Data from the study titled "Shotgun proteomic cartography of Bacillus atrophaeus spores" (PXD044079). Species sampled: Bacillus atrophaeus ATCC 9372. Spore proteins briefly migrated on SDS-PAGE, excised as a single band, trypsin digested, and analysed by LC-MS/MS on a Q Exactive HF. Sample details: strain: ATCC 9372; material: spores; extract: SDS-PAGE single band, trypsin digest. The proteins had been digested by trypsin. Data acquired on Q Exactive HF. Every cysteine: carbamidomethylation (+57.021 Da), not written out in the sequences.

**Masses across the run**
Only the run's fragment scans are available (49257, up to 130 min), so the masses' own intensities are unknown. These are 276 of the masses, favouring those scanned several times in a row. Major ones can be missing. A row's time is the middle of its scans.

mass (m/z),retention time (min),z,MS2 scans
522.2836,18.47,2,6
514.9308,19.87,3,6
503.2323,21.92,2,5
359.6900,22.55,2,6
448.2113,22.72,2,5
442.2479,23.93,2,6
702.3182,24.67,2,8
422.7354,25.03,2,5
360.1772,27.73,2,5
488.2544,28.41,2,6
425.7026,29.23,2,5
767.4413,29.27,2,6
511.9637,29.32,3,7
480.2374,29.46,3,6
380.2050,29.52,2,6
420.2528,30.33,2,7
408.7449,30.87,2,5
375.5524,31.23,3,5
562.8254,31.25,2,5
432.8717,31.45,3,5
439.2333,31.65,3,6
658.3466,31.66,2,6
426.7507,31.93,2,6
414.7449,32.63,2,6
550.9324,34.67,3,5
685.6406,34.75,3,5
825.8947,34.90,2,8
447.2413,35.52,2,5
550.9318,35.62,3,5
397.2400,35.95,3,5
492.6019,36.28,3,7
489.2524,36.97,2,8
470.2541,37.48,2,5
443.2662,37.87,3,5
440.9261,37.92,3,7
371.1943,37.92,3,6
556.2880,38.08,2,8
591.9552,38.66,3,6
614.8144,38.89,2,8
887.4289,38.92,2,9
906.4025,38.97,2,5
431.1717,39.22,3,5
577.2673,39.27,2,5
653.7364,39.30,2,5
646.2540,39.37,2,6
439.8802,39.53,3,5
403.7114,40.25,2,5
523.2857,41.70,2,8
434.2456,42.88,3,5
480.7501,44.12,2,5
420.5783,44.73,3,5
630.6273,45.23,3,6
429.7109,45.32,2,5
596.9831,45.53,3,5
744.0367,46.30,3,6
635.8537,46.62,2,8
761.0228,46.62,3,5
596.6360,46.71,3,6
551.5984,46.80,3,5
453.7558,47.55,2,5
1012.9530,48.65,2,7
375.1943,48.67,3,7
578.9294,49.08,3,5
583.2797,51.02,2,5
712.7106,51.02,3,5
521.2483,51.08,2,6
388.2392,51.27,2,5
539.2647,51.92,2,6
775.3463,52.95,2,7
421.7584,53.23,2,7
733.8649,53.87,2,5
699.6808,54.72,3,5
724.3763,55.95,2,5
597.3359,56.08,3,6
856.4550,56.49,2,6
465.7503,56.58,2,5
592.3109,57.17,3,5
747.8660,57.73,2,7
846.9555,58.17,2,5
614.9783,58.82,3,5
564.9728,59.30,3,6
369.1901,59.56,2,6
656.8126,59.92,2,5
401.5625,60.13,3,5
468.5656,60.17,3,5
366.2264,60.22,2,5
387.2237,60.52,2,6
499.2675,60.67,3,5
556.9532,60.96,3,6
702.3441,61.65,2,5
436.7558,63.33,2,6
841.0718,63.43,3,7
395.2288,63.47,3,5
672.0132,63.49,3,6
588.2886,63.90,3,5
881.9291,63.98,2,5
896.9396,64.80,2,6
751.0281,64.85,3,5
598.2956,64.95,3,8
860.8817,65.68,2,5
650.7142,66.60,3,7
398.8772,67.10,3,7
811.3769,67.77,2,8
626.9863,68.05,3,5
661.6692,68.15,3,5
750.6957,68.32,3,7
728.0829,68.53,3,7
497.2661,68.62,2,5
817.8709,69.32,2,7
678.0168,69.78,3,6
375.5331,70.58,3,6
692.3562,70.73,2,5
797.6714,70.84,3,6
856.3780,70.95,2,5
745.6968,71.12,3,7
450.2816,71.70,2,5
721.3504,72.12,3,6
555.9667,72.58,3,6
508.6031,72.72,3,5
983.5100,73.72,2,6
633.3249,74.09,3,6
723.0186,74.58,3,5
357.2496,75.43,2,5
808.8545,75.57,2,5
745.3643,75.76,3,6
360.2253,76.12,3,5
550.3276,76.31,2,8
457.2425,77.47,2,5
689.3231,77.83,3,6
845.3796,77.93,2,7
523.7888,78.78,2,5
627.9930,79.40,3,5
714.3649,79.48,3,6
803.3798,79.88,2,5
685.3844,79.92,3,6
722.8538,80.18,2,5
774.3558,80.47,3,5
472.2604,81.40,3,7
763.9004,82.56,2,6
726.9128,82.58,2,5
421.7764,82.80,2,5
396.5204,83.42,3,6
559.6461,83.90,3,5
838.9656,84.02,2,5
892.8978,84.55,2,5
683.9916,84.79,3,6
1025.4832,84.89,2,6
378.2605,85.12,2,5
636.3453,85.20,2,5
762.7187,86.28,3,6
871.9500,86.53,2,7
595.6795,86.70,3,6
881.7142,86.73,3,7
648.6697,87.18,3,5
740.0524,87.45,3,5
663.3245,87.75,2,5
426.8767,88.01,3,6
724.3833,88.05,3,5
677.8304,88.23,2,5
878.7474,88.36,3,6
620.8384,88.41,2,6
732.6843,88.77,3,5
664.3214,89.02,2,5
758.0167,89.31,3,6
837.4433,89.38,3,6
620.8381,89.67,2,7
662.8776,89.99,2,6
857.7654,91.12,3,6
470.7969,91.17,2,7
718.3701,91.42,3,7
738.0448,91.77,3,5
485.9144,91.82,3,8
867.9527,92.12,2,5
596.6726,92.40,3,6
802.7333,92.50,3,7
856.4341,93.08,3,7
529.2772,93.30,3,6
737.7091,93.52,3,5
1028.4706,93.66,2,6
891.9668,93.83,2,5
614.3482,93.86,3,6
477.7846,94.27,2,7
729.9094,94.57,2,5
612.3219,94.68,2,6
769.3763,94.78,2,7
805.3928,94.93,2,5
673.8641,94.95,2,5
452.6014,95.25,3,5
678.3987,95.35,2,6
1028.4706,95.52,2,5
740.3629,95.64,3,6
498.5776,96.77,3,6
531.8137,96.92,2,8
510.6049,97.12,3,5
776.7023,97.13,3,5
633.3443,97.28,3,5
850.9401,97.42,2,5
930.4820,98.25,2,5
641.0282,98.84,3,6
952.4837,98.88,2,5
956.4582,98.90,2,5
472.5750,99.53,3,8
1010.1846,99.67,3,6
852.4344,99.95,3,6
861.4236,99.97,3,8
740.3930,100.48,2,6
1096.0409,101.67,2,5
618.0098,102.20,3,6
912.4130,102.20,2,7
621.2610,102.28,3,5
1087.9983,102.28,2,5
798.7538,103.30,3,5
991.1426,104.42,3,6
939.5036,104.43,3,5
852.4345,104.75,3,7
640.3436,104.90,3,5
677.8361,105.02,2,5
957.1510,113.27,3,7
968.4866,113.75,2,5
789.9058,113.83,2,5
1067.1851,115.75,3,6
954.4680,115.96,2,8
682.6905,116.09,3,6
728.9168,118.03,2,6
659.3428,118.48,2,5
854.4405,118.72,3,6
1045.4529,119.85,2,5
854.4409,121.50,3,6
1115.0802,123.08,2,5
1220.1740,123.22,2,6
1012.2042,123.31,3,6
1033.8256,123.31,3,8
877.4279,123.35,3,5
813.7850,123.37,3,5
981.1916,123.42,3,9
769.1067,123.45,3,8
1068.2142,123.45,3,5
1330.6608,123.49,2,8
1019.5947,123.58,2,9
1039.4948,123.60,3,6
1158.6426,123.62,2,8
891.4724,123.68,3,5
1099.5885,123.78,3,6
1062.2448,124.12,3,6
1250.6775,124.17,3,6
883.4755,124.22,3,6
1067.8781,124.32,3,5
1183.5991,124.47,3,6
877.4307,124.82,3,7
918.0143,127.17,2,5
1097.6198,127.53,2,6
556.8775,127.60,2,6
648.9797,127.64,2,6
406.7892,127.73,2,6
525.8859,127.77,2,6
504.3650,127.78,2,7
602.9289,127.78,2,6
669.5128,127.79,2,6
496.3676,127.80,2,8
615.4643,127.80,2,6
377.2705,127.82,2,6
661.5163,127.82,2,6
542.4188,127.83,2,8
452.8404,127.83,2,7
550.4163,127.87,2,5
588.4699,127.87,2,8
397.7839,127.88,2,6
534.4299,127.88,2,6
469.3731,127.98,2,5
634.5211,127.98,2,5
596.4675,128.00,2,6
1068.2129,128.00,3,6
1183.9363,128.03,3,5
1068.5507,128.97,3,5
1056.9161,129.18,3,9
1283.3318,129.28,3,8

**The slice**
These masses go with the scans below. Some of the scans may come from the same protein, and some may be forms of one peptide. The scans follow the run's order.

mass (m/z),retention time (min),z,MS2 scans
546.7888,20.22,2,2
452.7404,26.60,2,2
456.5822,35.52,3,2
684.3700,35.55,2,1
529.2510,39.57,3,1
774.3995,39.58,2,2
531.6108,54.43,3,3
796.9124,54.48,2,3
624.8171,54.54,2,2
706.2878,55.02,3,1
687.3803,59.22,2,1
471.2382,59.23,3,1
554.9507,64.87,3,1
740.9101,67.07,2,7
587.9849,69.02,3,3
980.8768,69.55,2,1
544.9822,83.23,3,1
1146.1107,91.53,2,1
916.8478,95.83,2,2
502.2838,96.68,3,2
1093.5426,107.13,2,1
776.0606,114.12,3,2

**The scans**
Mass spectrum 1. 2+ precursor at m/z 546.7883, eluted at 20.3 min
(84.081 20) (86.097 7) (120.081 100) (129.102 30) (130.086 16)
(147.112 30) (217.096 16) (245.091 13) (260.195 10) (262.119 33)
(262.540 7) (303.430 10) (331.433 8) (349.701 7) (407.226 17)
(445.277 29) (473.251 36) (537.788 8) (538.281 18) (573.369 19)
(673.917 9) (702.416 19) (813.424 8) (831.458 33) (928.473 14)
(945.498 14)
Assigned peaks: 147.112 y1+; 260.195 y2+; 445.277 y4+; 573.369 y5+; 702.416 y6+; 831.458 y7+; 945.498 y8+; 473.251 y8++; 262.119 b2+; 129.102 y1-H2O+; 130.086 y1-NH3+; 407.226 y7-H2O++; 928.473 y8-NH3+; 245.091 b2-NH3+; 537.788 parent-H2O++; 538.281 parent-NH3++; 84.081 imm. K-NH3; 86.097 imm. L/I; 120.081 imm. F
Leading candidate: FNEEKGQLK
Match confidence: 99%

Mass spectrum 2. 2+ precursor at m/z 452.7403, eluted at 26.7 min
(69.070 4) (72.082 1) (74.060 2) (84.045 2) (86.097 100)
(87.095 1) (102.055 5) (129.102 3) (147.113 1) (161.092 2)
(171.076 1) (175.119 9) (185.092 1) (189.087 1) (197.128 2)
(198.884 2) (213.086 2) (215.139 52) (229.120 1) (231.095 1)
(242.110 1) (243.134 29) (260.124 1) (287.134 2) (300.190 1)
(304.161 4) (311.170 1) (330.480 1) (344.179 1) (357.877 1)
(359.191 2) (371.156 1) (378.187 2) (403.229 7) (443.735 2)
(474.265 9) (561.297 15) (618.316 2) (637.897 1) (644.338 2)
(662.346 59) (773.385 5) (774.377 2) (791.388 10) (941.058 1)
Assigned peaks: 175.119 y1+; 304.161 y2+; 403.229 y3+; 474.265 y4+; 561.297 y5+; 662.346 y6+; 791.388 y7+; 243.134 b2+; 344.179 b3+; 287.134 y2-NH3+; 644.338 y6-H2O+; 773.385 y7-H2O+; 215.139 a2+; 443.735 parent-H2O++; 161.092 internal-TS-CO; 171.076 internal-TS-H2O; 189.087 internal-TS; 213.086 internal-ET-H2O; 229.120 internal-VE; 231.095 internal-ET; 260.124 internal-TSA; 359.191 internal-TSAV; 72.082 imm. V; 74.060 imm. T; 84.045 imm. E-H2O; 86.097 imm. L/I; 102.055 imm. E
Leading candidate: IETSAVER
Match confidence: 99%

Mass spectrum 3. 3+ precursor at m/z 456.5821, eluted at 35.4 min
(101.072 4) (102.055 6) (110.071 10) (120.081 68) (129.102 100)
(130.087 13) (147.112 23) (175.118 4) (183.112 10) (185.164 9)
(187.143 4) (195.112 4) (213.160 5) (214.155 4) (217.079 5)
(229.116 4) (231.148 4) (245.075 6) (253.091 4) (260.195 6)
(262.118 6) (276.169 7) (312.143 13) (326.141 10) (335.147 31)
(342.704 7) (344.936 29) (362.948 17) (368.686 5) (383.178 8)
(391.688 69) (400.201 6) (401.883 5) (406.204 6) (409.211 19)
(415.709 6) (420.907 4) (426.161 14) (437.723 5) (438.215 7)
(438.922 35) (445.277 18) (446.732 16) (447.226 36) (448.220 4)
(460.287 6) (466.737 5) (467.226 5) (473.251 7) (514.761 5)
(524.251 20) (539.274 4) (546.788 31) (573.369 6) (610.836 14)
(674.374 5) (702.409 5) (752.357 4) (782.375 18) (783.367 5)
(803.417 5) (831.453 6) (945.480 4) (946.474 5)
Compared with scan 1, the neutral mass is about 275.16 Da heavier. Recurring here: scan 1's y1+, y2+, y4+, y5+, y6+, y7+ and y8++.
Assigned peaks: 147.112 y1+; 260.195 y2+; 445.277 y4+; 573.369 y5+; 702.409 y6+; 831.453 y7+; 473.251 y8++; 546.788 y9++; 610.836 y10++; 276.169 b2+; 129.102 y1-H2O+; 130.087 y1-NH3+; 342.704 y6-H2O++; 101.072 imm. Q; 102.055 imm. E; 120.081 imm. F
Leading candidate: FKFNEEKGQLK
Match confidence: 99%

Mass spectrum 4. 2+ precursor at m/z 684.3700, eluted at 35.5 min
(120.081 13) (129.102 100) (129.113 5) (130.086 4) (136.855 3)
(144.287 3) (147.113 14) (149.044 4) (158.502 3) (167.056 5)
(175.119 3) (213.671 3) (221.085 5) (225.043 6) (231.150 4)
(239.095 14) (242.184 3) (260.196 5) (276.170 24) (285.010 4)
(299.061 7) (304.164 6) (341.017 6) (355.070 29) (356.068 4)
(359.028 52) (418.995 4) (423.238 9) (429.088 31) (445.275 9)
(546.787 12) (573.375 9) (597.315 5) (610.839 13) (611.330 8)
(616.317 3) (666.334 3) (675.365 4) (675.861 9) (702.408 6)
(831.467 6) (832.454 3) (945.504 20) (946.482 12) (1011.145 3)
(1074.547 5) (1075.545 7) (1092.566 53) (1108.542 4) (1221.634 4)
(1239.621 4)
Same neutral mass as scan 3, at another charge and at about the same time. Shared peaks include that scan's y1+, y2+, y4+, y5+, y6+, y7+, y9++ and y10++.
Assigned peaks: 147.113 y1+; 260.196 y2+; 445.275 y4+; 573.375 y5+; 702.408 y6+; 831.467 y7+; 945.504 y8+; 1092.566 y9+; 546.787 y9++; 610.839 y10++; 276.170 b2+; 423.238 b3+; 666.334 b5+; 1108.542 b9+; 1221.634 b10+; 129.102 y1-H2O+; 130.086 y1-NH3+; 1074.547 y9-H2O+; 1075.545 y9-NH3+; 675.365 parent-H2O++; 675.861 parent-NH3++; 120.081 imm. F
Leading candidate: FKFNEEKGQLK
Match confidence: 99%

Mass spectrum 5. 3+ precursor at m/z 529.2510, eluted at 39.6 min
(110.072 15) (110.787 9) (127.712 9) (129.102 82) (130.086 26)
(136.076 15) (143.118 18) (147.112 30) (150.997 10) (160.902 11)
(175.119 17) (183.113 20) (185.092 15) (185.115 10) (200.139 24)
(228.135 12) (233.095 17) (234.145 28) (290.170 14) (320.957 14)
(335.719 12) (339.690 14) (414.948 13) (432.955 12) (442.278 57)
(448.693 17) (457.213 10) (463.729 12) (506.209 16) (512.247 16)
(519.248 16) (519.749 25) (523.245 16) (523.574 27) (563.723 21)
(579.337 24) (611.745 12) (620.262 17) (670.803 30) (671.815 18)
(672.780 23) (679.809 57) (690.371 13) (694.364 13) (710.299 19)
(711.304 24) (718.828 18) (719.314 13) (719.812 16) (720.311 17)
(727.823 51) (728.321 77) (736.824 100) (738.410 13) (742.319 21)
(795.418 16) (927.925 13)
Assigned peaks: 147.112 y1+; 234.145 y2+; 690.371 y6+; 679.809 y12++; 736.824 y13++; 228.135 b2+; 448.693 b8++; 506.209 b9++; 620.262 b11++; 720.311 b13++; 129.102 y1-H2O+; 130.086 y1-NH3+; 670.803 y12-H2O++; 727.823 y13-H2O++; 728.321 y13-NH3++; 611.745 b11-NH3++; 711.304 b13-H2O++; 200.139 a2+; 523.245 parent-H2O+++; 523.574 parent-NH3+++
Leading candidate: INSNSKVDDVELSK, carrying a calcium ion in place of two protons (+37.947 Da) at an undetermined site
Match confidence: 90%

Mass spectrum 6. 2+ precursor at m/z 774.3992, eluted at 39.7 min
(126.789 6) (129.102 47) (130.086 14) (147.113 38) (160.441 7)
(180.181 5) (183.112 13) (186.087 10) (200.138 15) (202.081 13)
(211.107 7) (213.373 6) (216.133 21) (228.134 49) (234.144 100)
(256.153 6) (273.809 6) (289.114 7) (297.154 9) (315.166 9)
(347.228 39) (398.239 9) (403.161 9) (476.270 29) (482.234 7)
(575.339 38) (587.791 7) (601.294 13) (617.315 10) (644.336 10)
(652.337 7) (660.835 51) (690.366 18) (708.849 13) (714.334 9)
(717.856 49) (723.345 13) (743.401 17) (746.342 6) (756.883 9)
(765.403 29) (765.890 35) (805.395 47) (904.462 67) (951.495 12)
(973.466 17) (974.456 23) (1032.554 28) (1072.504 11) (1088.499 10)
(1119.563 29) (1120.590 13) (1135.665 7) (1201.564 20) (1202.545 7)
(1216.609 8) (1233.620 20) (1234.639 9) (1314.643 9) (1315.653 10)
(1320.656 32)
Against scan 5, this peptide measures about 37.95 Da lighter. The peaks in common include scan 5's b2+, y1+, y2+ and y6+. Moved by the same mass, divided by the ion's charge: that scan's b11++ to 601.294, y12++ to 660.835, y13++ to 717.856.
Assigned peaks: 147.113 y1+; 234.144 y2+; 347.228 y3+; 476.270 y4+; 575.339 y5+; 690.366 y6+; 805.395 y7+; 904.462 y8+; 1032.554 y9+; 1233.620 y11+; 617.315 y11++; 1320.656 y12+; 660.835 y12++; 717.856 y13++; 228.134 b2+; 315.166 b3+; 644.336 b6+; 743.401 b7+; 973.466 b9+; 1201.564 b11+; 601.294 b11++; 1314.643 b12+; 129.102 y1-H2O+; 130.086 y1-NH3+; 216.133 y2-H2O+; 1216.609 y11-NH3+; 708.849 y13-H2O++; 211.107 b2-NH3+; 297.154 b3-H2O+; 200.138 a2+; 765.890 parent-NH3++; 202.081 internal-NS; 289.114 internal-SNS; 1315.653 b12+ 13C
Leading candidate: INSNSKVDDVELSK
Match confidence: 99%

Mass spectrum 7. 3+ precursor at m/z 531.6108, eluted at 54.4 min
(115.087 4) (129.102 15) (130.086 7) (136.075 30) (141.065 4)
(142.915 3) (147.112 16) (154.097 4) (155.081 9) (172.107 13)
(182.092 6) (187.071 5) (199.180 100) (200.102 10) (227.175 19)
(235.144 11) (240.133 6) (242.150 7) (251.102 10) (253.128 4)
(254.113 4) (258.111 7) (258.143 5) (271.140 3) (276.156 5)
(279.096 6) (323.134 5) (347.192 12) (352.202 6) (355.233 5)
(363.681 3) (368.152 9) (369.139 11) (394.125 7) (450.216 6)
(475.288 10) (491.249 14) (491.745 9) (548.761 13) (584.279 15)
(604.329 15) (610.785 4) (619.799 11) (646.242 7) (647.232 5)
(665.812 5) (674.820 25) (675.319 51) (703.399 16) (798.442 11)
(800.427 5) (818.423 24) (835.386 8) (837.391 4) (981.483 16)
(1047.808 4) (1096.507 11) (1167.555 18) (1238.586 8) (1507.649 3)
Assigned peaks: 147.112 y1+; 276.156 y2+; 347.192 y3+; 475.288 y4+; 604.329 y5+; 703.399 y6+; 352.202 y6++; 818.423 y7+; 981.483 y8+; 491.249 y8++; 1096.507 y9+; 548.761 y9++; 1167.555 y10+; 584.279 y10++; 1238.586 y11+; 619.799 y11++; 227.175 b2+; 355.233 b3+; 129.102 y1-H2O+; 130.086 y1-NH3+; 258.143 y2-H2O+; 674.820 y12-H2O++; 675.319 y12-NH3++; 199.180 a2+; 172.107 internal-QA-CO; 187.071 internal-AD; 200.102 internal-QA; 242.150 internal-IQ; 251.102 internal-DY-CO; 271.140 internal-QAA; 279.096 internal-DY; 394.125 internal-DYD; 136.075 imm. Y
Leading candidate: LIQAADYDVEKAEK
Match confidence: 99%

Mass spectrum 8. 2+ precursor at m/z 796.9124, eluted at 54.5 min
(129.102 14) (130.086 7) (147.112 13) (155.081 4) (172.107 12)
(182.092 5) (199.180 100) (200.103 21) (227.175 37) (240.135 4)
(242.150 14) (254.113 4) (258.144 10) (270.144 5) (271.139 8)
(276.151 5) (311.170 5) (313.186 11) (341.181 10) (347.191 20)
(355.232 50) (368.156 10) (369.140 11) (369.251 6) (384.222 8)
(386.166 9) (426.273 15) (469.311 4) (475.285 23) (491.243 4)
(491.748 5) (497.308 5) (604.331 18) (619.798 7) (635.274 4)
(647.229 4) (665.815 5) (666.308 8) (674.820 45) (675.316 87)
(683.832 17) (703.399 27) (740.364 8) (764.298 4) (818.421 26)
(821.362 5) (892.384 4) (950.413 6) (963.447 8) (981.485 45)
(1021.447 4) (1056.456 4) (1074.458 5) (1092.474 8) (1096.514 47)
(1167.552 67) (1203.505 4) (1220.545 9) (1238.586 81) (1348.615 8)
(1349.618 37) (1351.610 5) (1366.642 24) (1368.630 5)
The same neutral mass as scan 7, at another charge and at about the same time. Recurring here: scan 7's y6+, y7+, y8+, y8++, y9+, y10+, y11+ and y11++.
Assigned peaks: 147.112 y1+; 276.151 y2+; 347.191 y3+; 475.285 y4+; 604.331 y5+; 703.399 y6+; 818.421 y7+; 981.485 y8+; 491.243 y8++; 1096.514 y9+; 1167.552 y10+; 1238.586 y11+; 619.798 y11++; 1366.642 y12+; 683.832 y12++; 740.364 y13++; 227.175 b2+; 355.232 b3+; 426.273 b4+; 497.308 b5+; 129.102 y1-H2O+; 130.086 y1-NH3+; 258.144 y2-H2O+; 1349.618 y12-NH3+; 674.820 y12-H2O++; 675.316 y12-NH3++; 199.180 a2+; 469.311 a5+; 172.107 internal-QA-CO; 200.103 internal-QA; 242.150 internal-IQ; 271.139 internal-QAA; 313.186 internal-IQA; 384.222 internal-IQAA; 386.166 internal-QAAD; 491.748 y8++ 13C
Leading candidate: LIQAADYDVEKAEK
Match confidence: 99%

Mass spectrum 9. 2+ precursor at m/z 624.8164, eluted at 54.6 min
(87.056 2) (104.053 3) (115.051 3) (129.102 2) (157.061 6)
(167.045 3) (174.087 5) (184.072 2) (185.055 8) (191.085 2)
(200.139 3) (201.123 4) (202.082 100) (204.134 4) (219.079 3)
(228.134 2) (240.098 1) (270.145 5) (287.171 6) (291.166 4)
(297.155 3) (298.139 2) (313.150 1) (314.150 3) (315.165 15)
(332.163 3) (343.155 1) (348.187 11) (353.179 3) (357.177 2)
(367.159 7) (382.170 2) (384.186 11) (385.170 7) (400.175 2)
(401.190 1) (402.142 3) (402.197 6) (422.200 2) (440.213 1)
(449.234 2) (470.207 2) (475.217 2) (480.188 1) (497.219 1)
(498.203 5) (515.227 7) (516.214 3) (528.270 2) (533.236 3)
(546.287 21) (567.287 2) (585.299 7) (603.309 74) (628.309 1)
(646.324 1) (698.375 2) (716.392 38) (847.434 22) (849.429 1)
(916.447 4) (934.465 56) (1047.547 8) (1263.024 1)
Assigned peaks: 204.134 y2+; 291.166 y3+; 348.187 y4+; 449.234 y5+; 546.287 y6+; 603.309 y7+; 716.392 y8+; 847.434 y9+; 934.465 y10+; 1047.547 y11+; 202.082 b2+; 315.165 b3+; 402.197 b4+; 533.236 b5+; 646.324 b6+; 129.102 y1-H2O+; 585.299 y7-H2O+; 698.375 y8-H2O+; 916.447 y10-H2O+; 184.072 b2-H2O+; 185.055 b2-NH3+; 297.155 b3-H2O+; 298.139 b3-NH3+; 384.186 b4-H2O+; 385.170 b4-NH3+; 515.227 b5-H2O+; 516.214 b5-NH3+; 628.309 b6-H2O+; 174.087 a2+; 287.171 a3+; 191.085 internal-SM-CO; 200.139 internal-NI-CO; 201.123 internal-IS; 219.079 internal-SM; 228.134 internal-NI; 313.150 internal-GPTG; 314.150 internal-ISM-H2O; 332.163 internal-ISM; 87.056 imm. N; 104.053 imm. M
Leading candidate: SNISMIGPTGSGK
Match confidence: 99%

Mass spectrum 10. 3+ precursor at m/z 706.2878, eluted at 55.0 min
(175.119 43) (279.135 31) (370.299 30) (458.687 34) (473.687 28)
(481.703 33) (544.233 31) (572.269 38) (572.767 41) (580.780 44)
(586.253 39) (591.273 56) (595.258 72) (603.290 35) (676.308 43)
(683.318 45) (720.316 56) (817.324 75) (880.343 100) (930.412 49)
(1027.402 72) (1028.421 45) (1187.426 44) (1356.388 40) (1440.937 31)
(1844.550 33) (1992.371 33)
Assigned peaks: 175.119 y1+; 591.273 y5+; 720.316 y6+; 880.343 y7+; 1027.402 y8+; 1187.426 y9+; 817.324 b6+; 930.412 b7+
Leading candidate: RQQEDCLCFCEEEASR
Match confidence: 90%

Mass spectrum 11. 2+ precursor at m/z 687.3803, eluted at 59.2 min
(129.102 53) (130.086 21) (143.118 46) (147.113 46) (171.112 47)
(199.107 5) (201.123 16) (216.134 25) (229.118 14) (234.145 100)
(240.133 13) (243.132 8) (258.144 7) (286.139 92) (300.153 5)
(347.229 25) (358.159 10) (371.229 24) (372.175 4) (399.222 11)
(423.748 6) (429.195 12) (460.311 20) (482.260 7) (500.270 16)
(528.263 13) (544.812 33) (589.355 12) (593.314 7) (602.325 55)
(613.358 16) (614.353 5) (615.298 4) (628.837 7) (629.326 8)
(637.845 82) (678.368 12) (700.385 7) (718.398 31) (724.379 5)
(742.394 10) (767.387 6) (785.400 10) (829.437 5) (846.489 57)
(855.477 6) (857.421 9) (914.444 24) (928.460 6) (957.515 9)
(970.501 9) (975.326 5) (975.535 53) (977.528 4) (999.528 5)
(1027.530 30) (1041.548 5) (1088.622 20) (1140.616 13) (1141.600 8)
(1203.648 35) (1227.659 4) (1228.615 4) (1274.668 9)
Assigned peaks: 147.113 y1+; 234.145 y2+; 347.229 y3+; 460.311 y4+; 589.355 y5+; 718.398 y6+; 846.489 y7+; 423.748 y7++; 975.535 y8+; 1088.622 y9+; 544.812 y9++; 1203.648 y10+; 602.325 y10++; 1274.668 y11+; 637.845 y11++; 171.112 b2+; 286.139 b3+; 399.222 b4+; 528.263 b5+; 785.400 b7+; 914.444 b8+; 1027.530 b9+; 1140.616 b10+; 1227.659 b11+; 129.102 y1-H2O+; 130.086 y1-NH3+; 216.134 y2-H2O+; 700.385 y6-H2O+; 957.515 y8-H2O+; 593.314 y10-H2O++; 628.837 y11-H2O++; 629.326 y11-NH3++; 767.387 b7-H2O+; 143.118 a2+; 258.144 a3+; 371.229 a4+; 500.270 a5+; 999.528 a9+; 678.368 parent-H2O++; 201.123 internal-LS; 229.118 internal-DL; 243.132 internal-LE; 300.153 internal-ADL; 358.159 internal-DLE; 372.175 internal-EEL; 429.195 internal-ADLE
Leading candidate: VADLEKEELLSK
Match confidence: 99%

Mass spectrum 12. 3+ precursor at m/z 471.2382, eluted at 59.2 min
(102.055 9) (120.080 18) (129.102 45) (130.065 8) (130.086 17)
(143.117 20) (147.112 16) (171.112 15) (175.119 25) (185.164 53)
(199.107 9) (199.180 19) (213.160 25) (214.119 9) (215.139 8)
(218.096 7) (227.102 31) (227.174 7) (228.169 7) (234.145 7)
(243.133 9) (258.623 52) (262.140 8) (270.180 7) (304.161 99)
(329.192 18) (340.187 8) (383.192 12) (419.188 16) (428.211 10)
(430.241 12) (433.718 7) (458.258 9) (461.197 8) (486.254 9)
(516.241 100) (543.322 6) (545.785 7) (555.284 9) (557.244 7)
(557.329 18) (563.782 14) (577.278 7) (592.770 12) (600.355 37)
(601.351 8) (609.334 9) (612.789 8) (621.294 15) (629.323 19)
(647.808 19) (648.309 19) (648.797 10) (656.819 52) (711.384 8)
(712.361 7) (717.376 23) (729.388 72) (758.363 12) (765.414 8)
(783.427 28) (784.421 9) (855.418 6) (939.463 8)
Assigned peaks: 147.112 y1+; 234.145 y2+; 563.782 y9++; 621.294 y10++; 656.819 y11++; 171.112 b2+; 129.102 y1-H2O+; 130.086 y1-NH3+; 555.284 y9-NH3++; 612.789 y10-NH3++; 647.808 y11-H2O++; 648.309 y11-NH3++; 143.117 a2+; 102.055 imm. E
Leading candidate: VADLEKEELLSK with a calcium ion in place of two protons (+37.947 Da); the site is not settled
Match confidence: 40%

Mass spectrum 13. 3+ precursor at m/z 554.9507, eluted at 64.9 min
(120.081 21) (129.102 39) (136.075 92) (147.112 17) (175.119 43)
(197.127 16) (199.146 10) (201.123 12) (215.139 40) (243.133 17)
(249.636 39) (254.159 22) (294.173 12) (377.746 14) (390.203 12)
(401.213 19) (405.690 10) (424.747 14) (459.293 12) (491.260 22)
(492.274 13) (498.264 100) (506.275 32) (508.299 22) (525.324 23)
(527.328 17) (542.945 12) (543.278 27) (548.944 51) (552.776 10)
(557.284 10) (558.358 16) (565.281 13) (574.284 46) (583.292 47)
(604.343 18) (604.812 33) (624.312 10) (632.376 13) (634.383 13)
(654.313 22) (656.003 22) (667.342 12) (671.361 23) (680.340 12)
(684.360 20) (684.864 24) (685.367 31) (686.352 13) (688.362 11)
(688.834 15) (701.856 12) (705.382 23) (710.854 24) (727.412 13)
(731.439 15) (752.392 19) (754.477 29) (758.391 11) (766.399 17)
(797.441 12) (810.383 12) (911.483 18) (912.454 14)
Assigned peaks: 175.119 y1+; 401.213 y3+; 498.264 y4+; 249.636 y4++; 727.412 y6+; 654.313 y11++; 710.854 y12++; 243.133 b2+; 583.292 b10++; 680.340 b12++; 701.856 y12-H2O++; 758.391 y13-H2O++; 574.284 b10-H2O++; 215.139 a2+; 548.944 parent-H2O+++
Leading candidate: ELIVNSIETKPPER and a calcium ion in place of two protons (+37.947 Da), position not fixed by the fragments
Match confidence: 90%

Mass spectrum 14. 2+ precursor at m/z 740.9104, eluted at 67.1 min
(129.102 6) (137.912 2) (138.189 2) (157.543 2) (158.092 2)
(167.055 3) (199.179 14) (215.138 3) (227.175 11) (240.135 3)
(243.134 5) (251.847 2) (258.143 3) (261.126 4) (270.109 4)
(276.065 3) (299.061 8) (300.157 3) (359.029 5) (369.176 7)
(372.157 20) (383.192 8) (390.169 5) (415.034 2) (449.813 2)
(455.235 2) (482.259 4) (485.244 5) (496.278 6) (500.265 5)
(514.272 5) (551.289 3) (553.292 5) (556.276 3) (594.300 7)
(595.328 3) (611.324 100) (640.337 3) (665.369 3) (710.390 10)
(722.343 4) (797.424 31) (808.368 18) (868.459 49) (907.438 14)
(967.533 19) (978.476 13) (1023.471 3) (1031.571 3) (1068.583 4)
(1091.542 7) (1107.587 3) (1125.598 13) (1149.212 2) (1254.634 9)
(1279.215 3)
Assigned peaks: 514.272 y5+; 611.324 y6+; 710.390 y7+; 797.424 y8+; 868.459 y9+; 1068.583 y11+; 1125.598 y12+; 1254.634 y13+; 227.175 b2+; 967.533 b10+; 158.092 y1-NH3+; 594.300 y6-NH3+; 1107.587 y12-H2O+; 496.278 b5-H2O+; 199.179 a2+; 215.138 internal-LE-CO; 240.135 internal-GTV-H2O; 243.134 internal-LE; 258.143 internal-GTV
Leading candidate: ILEGTVASVPPQGGR
Match confidence: 99%

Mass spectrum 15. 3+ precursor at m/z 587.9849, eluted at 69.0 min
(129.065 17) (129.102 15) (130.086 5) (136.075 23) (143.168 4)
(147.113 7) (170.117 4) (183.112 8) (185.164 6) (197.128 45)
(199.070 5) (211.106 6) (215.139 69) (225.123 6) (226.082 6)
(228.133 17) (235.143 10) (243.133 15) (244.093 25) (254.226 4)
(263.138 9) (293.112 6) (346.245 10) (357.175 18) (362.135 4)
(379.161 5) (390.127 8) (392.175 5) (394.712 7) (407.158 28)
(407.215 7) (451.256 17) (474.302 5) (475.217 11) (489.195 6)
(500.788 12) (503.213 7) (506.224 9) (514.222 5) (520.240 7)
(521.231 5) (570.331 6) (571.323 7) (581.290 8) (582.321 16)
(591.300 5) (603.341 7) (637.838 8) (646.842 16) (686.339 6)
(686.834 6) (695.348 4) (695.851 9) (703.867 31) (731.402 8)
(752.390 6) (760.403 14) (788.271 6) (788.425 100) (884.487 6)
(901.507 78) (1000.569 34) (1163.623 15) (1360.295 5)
Assigned peaks: 147.113 y1+; 346.245 y3+; 474.302 y4+; 603.341 y5+; 731.402 y6+; 788.425 y7+; 394.712 y7++; 901.507 y8+; 451.256 y8++; 1000.569 y9+; 500.788 y9++; 1163.623 y10+; 582.321 y10++; 646.842 y11++; 703.867 y12++; 760.403 y13++; 243.133 b2+; 129.102 y1-H2O+; 130.086 y1-NH3+; 884.487 y8-NH3+; 637.838 y11-H2O++; 695.348 y12-NH3++; 225.123 b2-H2O+; 581.290 b5-H2O+; 215.139 a2+; 226.082 internal-NE-H2O; 228.133 internal-LN; 235.143 internal-YV-CO; 244.093 internal-NE; 263.138 internal-YV; 293.112 internal-EY; 357.175 internal-LNE; 506.224 internal-NEYV; 520.240 internal-LNEY; 136.075 imm. Y
Leading candidate: EILNEYVIGQEQAKK
Match confidence: 99%

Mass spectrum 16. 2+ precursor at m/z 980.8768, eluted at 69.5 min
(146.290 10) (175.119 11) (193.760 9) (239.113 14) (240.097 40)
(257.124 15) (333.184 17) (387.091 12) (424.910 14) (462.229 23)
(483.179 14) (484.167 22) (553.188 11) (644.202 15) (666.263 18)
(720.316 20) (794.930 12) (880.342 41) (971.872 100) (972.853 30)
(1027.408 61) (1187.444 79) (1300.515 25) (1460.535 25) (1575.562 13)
Against scan 10, this peptide measures about 156.10 Da lighter. The peaks in common include scan 10's y1+, y6+, y7+, y8+ and y9+.
Assigned peaks: 175.119 y1+; 333.184 y3+; 462.229 y4+; 720.316 y6+; 880.342 y7+; 1027.408 y8+; 1187.444 y9+; 1300.515 y10+; 1460.535 y11+; 1575.562 y12+; 257.124 b2+; 239.113 b2-H2O+; 240.097 b2-NH3+; 483.179 b4-H2O+; 484.167 b4-NH3+; 644.202 b5-NH3+; 971.872 parent-H2O++
Leading candidate: QQEDCLCFCEEEASR
Match confidence: 99%

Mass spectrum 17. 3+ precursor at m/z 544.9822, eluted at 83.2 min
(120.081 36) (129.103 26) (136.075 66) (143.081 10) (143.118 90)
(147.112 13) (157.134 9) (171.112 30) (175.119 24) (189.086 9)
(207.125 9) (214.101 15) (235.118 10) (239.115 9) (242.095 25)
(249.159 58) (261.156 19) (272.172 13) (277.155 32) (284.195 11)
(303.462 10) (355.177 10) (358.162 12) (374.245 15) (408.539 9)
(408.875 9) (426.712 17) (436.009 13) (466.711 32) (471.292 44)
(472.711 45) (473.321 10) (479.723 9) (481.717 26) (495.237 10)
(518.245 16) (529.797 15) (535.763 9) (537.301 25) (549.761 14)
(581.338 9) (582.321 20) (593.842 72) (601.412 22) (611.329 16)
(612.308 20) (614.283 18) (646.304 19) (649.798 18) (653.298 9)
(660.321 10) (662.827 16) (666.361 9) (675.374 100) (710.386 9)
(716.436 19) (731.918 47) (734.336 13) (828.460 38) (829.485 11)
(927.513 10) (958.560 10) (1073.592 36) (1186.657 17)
Assigned peaks: 147.112 y1+; 374.245 y3+; 473.321 y4+; 601.412 y5+; 716.436 y6+; 958.560 y8+; 1073.592 y9+; 537.301 y9++; 1186.657 y10+; 593.842 y10++; 731.918 y12++; 171.112 b2+; 284.195 b3+; 675.374 b6+; 129.103 y1-H2O+; 666.361 y11-H2O++; 143.118 a2+; 249.159 internal-IY-CO; 277.155 internal-IY; 358.162 internal-IDE; 136.075 imm. Y
Leading candidate: GIIYIDEIDKVARK
Match confidence: 99%

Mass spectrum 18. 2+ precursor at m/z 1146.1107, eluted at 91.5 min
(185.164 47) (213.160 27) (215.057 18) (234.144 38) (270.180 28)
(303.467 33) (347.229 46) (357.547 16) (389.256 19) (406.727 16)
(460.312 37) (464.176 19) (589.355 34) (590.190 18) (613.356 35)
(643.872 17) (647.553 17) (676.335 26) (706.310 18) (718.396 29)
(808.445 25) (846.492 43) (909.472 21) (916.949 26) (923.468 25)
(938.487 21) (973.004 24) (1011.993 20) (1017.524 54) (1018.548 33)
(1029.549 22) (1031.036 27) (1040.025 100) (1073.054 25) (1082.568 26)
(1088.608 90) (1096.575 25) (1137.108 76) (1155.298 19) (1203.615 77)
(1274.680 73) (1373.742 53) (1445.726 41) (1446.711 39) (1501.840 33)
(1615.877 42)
Relative to scan 11, this peptide measures about 917.46 Da heavier. The peaks in common include scan 11's y2+, y3+, y4+, y5+, y6+, y7+, y9+ and y11+. Shifted by that mass, divided by the ion's charge: that scan's b3+ to 1203.615 (b12+ here), b5+ to 1445.726 (b14+ here), y11++ to 1096.575 (y20++ here).
Assigned peaks: 234.144 y2+; 347.229 y3+; 460.312 y4+; 589.355 y5+; 718.396 y6+; 846.492 y7+; 1088.608 y9+; 1274.680 y11+; 1373.742 y12+; 1501.840 y13+; 1615.877 y14+; 808.445 y14++; 909.472 y16++; 1040.025 y19++; 1096.575 y20++; 213.160 b2+; 270.180 b3+; 676.335 b7+; 1017.524 b10+; 1203.615 b12+; 1445.726 b14+; 973.004 b18++; 1029.549 b19++; 1073.054 b20++; 1031.036 y19-H2O++; 185.164 a2+; 1137.108 parent-H2O++
Leading candidate: VIGFGSDNKVADLEKEELLSK
Match confidence: 99%

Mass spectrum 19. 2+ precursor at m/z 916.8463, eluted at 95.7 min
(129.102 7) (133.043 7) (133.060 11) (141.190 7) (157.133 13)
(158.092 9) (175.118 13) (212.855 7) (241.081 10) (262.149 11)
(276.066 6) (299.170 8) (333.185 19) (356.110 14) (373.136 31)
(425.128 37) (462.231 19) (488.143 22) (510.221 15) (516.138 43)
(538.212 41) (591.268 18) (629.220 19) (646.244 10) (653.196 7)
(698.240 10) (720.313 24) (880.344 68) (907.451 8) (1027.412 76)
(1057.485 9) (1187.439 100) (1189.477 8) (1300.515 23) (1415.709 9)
Relative to scan 16, the neutral mass is about 128.06 Da lighter. Shared peaks include scan 16's y1+, y3+, y4+, y6+, y7+, y8+, y9+ and y10+.
Assigned peaks: 175.118 y1+; 262.149 y2+; 333.185 y3+; 462.231 y4+; 591.268 y5+; 720.313 y6+; 880.344 y7+; 1027.412 y8+; 1187.439 y9+; 1300.515 y10+; 373.136 b3+; 646.244 b5+; 158.092 y1-NH3+; 241.081 b2-NH3+; 356.110 b3-NH3+; 516.138 b4-NH3+; 629.220 b5-NH3+; 133.043 imm. C(cam)
Leading candidate: QEDCLCFCEEEASR
Match confidence: 99%

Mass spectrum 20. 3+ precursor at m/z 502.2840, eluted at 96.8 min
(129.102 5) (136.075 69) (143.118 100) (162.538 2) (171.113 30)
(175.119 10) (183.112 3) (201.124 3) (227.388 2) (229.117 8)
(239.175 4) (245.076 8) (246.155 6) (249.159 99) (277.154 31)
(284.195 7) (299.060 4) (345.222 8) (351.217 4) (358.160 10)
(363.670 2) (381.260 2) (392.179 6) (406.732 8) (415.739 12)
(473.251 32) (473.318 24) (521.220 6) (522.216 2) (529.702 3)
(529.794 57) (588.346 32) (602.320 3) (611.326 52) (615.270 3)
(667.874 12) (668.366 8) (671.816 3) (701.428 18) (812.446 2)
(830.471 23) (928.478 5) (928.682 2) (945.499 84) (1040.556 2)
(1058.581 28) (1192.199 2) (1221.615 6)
Compared with scan 17, this peptide measures about 128.09 Da lighter. The peaks in common include that scan's b2+ and b3+. Shifted by that mass: scan 17's y3+ to 246.155 (y2+ here), y4+ to 345.222 (y3+ here), y5+ to 473.318 (y4+ here), y6+ to 588.346 (y5+ here), y8+ to 830.471 (y7+ here).
Assigned peaks: 175.119 y1+; 246.155 y2+; 345.222 y3+; 473.318 y4+; 588.346 y5+; 701.428 y6+; 351.217 y6++; 830.471 y7+; 415.739 y7++; 945.499 y8+; 473.251 y8++; 1058.581 y9+; 529.794 y9++; 611.326 y10++; 667.874 y11++; 171.113 b2+; 284.195 b3+; 406.732 y7-H2O++; 928.478 y8-NH3+; 602.320 y10-H2O++; 143.118 a2+; 201.124 internal-ID-CO; 229.117 internal-ID; 245.076 internal-DE; 249.159 internal-IY-CO; 277.154 internal-IY; 358.160 internal-IDE; 392.179 internal-YID; 521.220 internal-YIDE; 136.075 imm. Y
Leading candidate: GIIYIDEIDKVAR
Match confidence: 99%

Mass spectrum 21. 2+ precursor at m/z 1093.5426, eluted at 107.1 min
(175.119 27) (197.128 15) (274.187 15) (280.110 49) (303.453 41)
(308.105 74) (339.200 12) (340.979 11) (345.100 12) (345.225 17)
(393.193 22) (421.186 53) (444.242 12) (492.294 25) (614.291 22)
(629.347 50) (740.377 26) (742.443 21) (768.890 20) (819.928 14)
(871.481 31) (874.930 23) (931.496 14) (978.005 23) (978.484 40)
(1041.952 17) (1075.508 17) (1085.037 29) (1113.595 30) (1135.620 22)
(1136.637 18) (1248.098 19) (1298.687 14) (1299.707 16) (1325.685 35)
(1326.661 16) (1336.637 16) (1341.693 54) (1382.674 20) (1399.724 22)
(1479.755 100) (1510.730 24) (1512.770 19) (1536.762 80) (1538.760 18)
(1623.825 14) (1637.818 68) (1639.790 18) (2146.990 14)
Assigned peaks: 175.119 y1+; 274.187 y2+; 345.225 y3+; 492.294 y4+; 629.347 y5+; 742.443 y6+; 871.481 y7+; 1113.595 y9+; 1325.685 y11+; 1479.755 y13+; 740.377 y13++; 1536.762 y14+; 768.890 y14++; 1637.818 y15+; 308.105 b2+; 421.186 b3+; 874.930 y16-NH3++; 280.110 a2+; 393.193 a3+; 1085.037 parent-NH3++
Leading candidate: CFIQTGPGPDEIEIHFAVR
Match confidence: 99%

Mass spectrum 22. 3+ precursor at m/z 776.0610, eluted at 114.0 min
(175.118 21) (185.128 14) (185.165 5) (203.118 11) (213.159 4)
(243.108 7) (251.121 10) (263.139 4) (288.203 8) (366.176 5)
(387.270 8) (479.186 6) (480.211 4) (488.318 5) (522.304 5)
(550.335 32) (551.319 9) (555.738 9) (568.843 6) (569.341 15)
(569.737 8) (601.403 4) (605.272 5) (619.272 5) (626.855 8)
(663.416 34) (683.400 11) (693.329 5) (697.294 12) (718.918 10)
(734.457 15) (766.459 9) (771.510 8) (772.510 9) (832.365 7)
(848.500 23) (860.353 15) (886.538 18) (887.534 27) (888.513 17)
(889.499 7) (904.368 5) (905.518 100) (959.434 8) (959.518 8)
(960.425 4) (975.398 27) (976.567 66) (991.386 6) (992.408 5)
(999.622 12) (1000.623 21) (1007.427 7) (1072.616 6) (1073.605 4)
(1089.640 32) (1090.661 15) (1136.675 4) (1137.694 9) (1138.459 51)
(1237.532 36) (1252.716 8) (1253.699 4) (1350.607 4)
Assigned peaks: 175.118 y1+; 288.203 y2+; 387.270 y3+; 550.335 y4+; 663.416 y5+; 734.457 y6+; 848.500 y7+; 905.518 y8+; 976.567 y9+; 1089.640 y10+; 904.368 b7+; 975.398 b8+; 1138.459 b9+; 569.737 b9++; 1237.532 b10+; 619.272 b10++; 1350.607 b11+; 959.518 y9-NH3+; 1072.616 y10-NH3+; 251.121 a2+; 185.128 internal-LA; 185.165 internal-VL-CO; 213.159 internal-VL; 243.108 internal-AGN; 263.139 internal-YV; 479.186 internal-PEHD; 697.294 internal-PEHDFA
Leading candidate: FMPEHDFAYVLAGNAIYVIR
Match confidence: 99%

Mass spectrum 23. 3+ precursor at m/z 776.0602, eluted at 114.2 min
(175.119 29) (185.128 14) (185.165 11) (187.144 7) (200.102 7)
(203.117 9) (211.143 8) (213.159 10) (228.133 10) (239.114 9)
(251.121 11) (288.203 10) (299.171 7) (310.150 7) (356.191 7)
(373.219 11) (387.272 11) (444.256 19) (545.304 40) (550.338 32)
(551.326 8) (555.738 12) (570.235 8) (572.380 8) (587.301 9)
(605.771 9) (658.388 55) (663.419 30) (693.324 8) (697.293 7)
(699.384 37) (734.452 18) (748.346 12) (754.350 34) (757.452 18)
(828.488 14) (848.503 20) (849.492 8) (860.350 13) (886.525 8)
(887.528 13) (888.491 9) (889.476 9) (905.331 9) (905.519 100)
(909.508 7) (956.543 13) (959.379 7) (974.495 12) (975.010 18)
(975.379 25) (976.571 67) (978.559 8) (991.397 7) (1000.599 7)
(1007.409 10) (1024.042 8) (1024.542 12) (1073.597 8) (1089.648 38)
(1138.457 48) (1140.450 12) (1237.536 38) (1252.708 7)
The same precursor as scan 22 and at about the same time. Shared peaks include scan 22's y3+, y4+, y5+, y6+, y7+, y8+, y9+ and y10+.
Assigned peaks: 175.119 y1+; 288.203 y2+; 387.272 y3+; 550.338 y4+; 663.419 y5+; 734.452 y6+; 848.503 y7+; 905.519 y8+; 976.571 y9+; 1089.648 y10+; 1024.542 y18++; 1138.457 b9+; 1237.536 b10+; 888.491 y8-NH3+; 251.121 a2+; 185.128 internal-LA; 185.165 internal-VL-CO; 213.159 internal-VL; 299.171 internal-NAI; 356.191 internal-LAGN; 697.293 internal-PEHDFA
Leading candidate: FMPEHDFAYVLAGNAIYVIR
Match confidence: 99%

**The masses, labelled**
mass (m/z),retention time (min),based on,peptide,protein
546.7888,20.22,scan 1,FNEEKGQLK,clpX
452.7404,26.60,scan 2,IETSAVER,Factor interacting with DNA helicase PcrA (A0ABN3ZF98)
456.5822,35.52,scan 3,FKFNEEKGQLK,clpX
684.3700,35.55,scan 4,FKFNEEKGQLK,clpX
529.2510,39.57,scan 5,"INSNSKVDDVELSK, carrying a calcium ion in place of two protons (+37.947 Da) at an undetermined site",clpX
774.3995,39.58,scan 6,INSNSKVDDVELSK,clpX
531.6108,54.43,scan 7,LIQAADYDVEKAEK,clpX
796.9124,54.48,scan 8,LIQAADYDVEKAEK,clpX
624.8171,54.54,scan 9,SNISMIGPTGSGK,clpX
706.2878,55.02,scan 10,RQQEDCLCFCEEEASR,Factor interacting with DNA helicase PcrA (A0ABN3ZF98)
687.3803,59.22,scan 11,VADLEKEELLSK,clpX
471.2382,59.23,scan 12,"VADLEKEELLSK, carrying a calcium ion in place of two protons (+37.947 Da) at an undetermined site (only a guess)","clpX, if the peptide is right"
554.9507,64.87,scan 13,"ELIVNSIETKPPER and a calcium ion in place of two protons (+37.947 Da), position not fixed by the fragments",Factor interacting with DNA helicase PcrA (A0ABN3ZF98)
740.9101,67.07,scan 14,ILEGTVASVPPQGGR,clpX
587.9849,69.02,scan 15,EILNEYVIGQEQAKK,clpX
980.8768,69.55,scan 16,QQEDCLCFCEEEASR,Factor interacting with DNA helicase PcrA (A0ABN3ZF98)
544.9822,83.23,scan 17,GIIYIDEIDKVARK,clpX
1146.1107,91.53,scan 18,VIGFGSDNKVADLEKEELLSK,clpX
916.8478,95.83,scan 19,QEDCLCFCEEEASR,Factor interacting with DNA helicase PcrA (A0ABN3ZF98)
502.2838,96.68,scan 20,GIIYIDEIDKVAR,clpX
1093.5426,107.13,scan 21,CFIQTGPGPDEIEIHFAVR,Factor interacting with DNA helicase PcrA (A0ABN3ZF98)
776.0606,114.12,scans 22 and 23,FMPEHDFAYVLAGNAIYVIR,Factor interacting with DNA helicase PcrA (A0ABN3ZF98)

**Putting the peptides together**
- Scans 1, 3, 4, 5, 6, 7, 8, 9, 11, 14, 15, 17, 18 and 20: 11 peptides of ATP-dependent Clp protease ATP-binding subunit ClpX (clpX, A0ABM5LZN5). These scans cover residues 2-12, 69-83, 96-122, 162-189, 211-225 and 263-283 of its 420 residues. Scan 12 may belong here too.
- Scans 2, 10, 13, 16, 19, 21, 22 and 23: 7 peptides of Factor interacting with DNA helicase PcrA (BATR1942_16680, A0ABN3ZF98). These scans cover residues 14-29, 68-86, 250-277 and 320-333 of its 453 residues.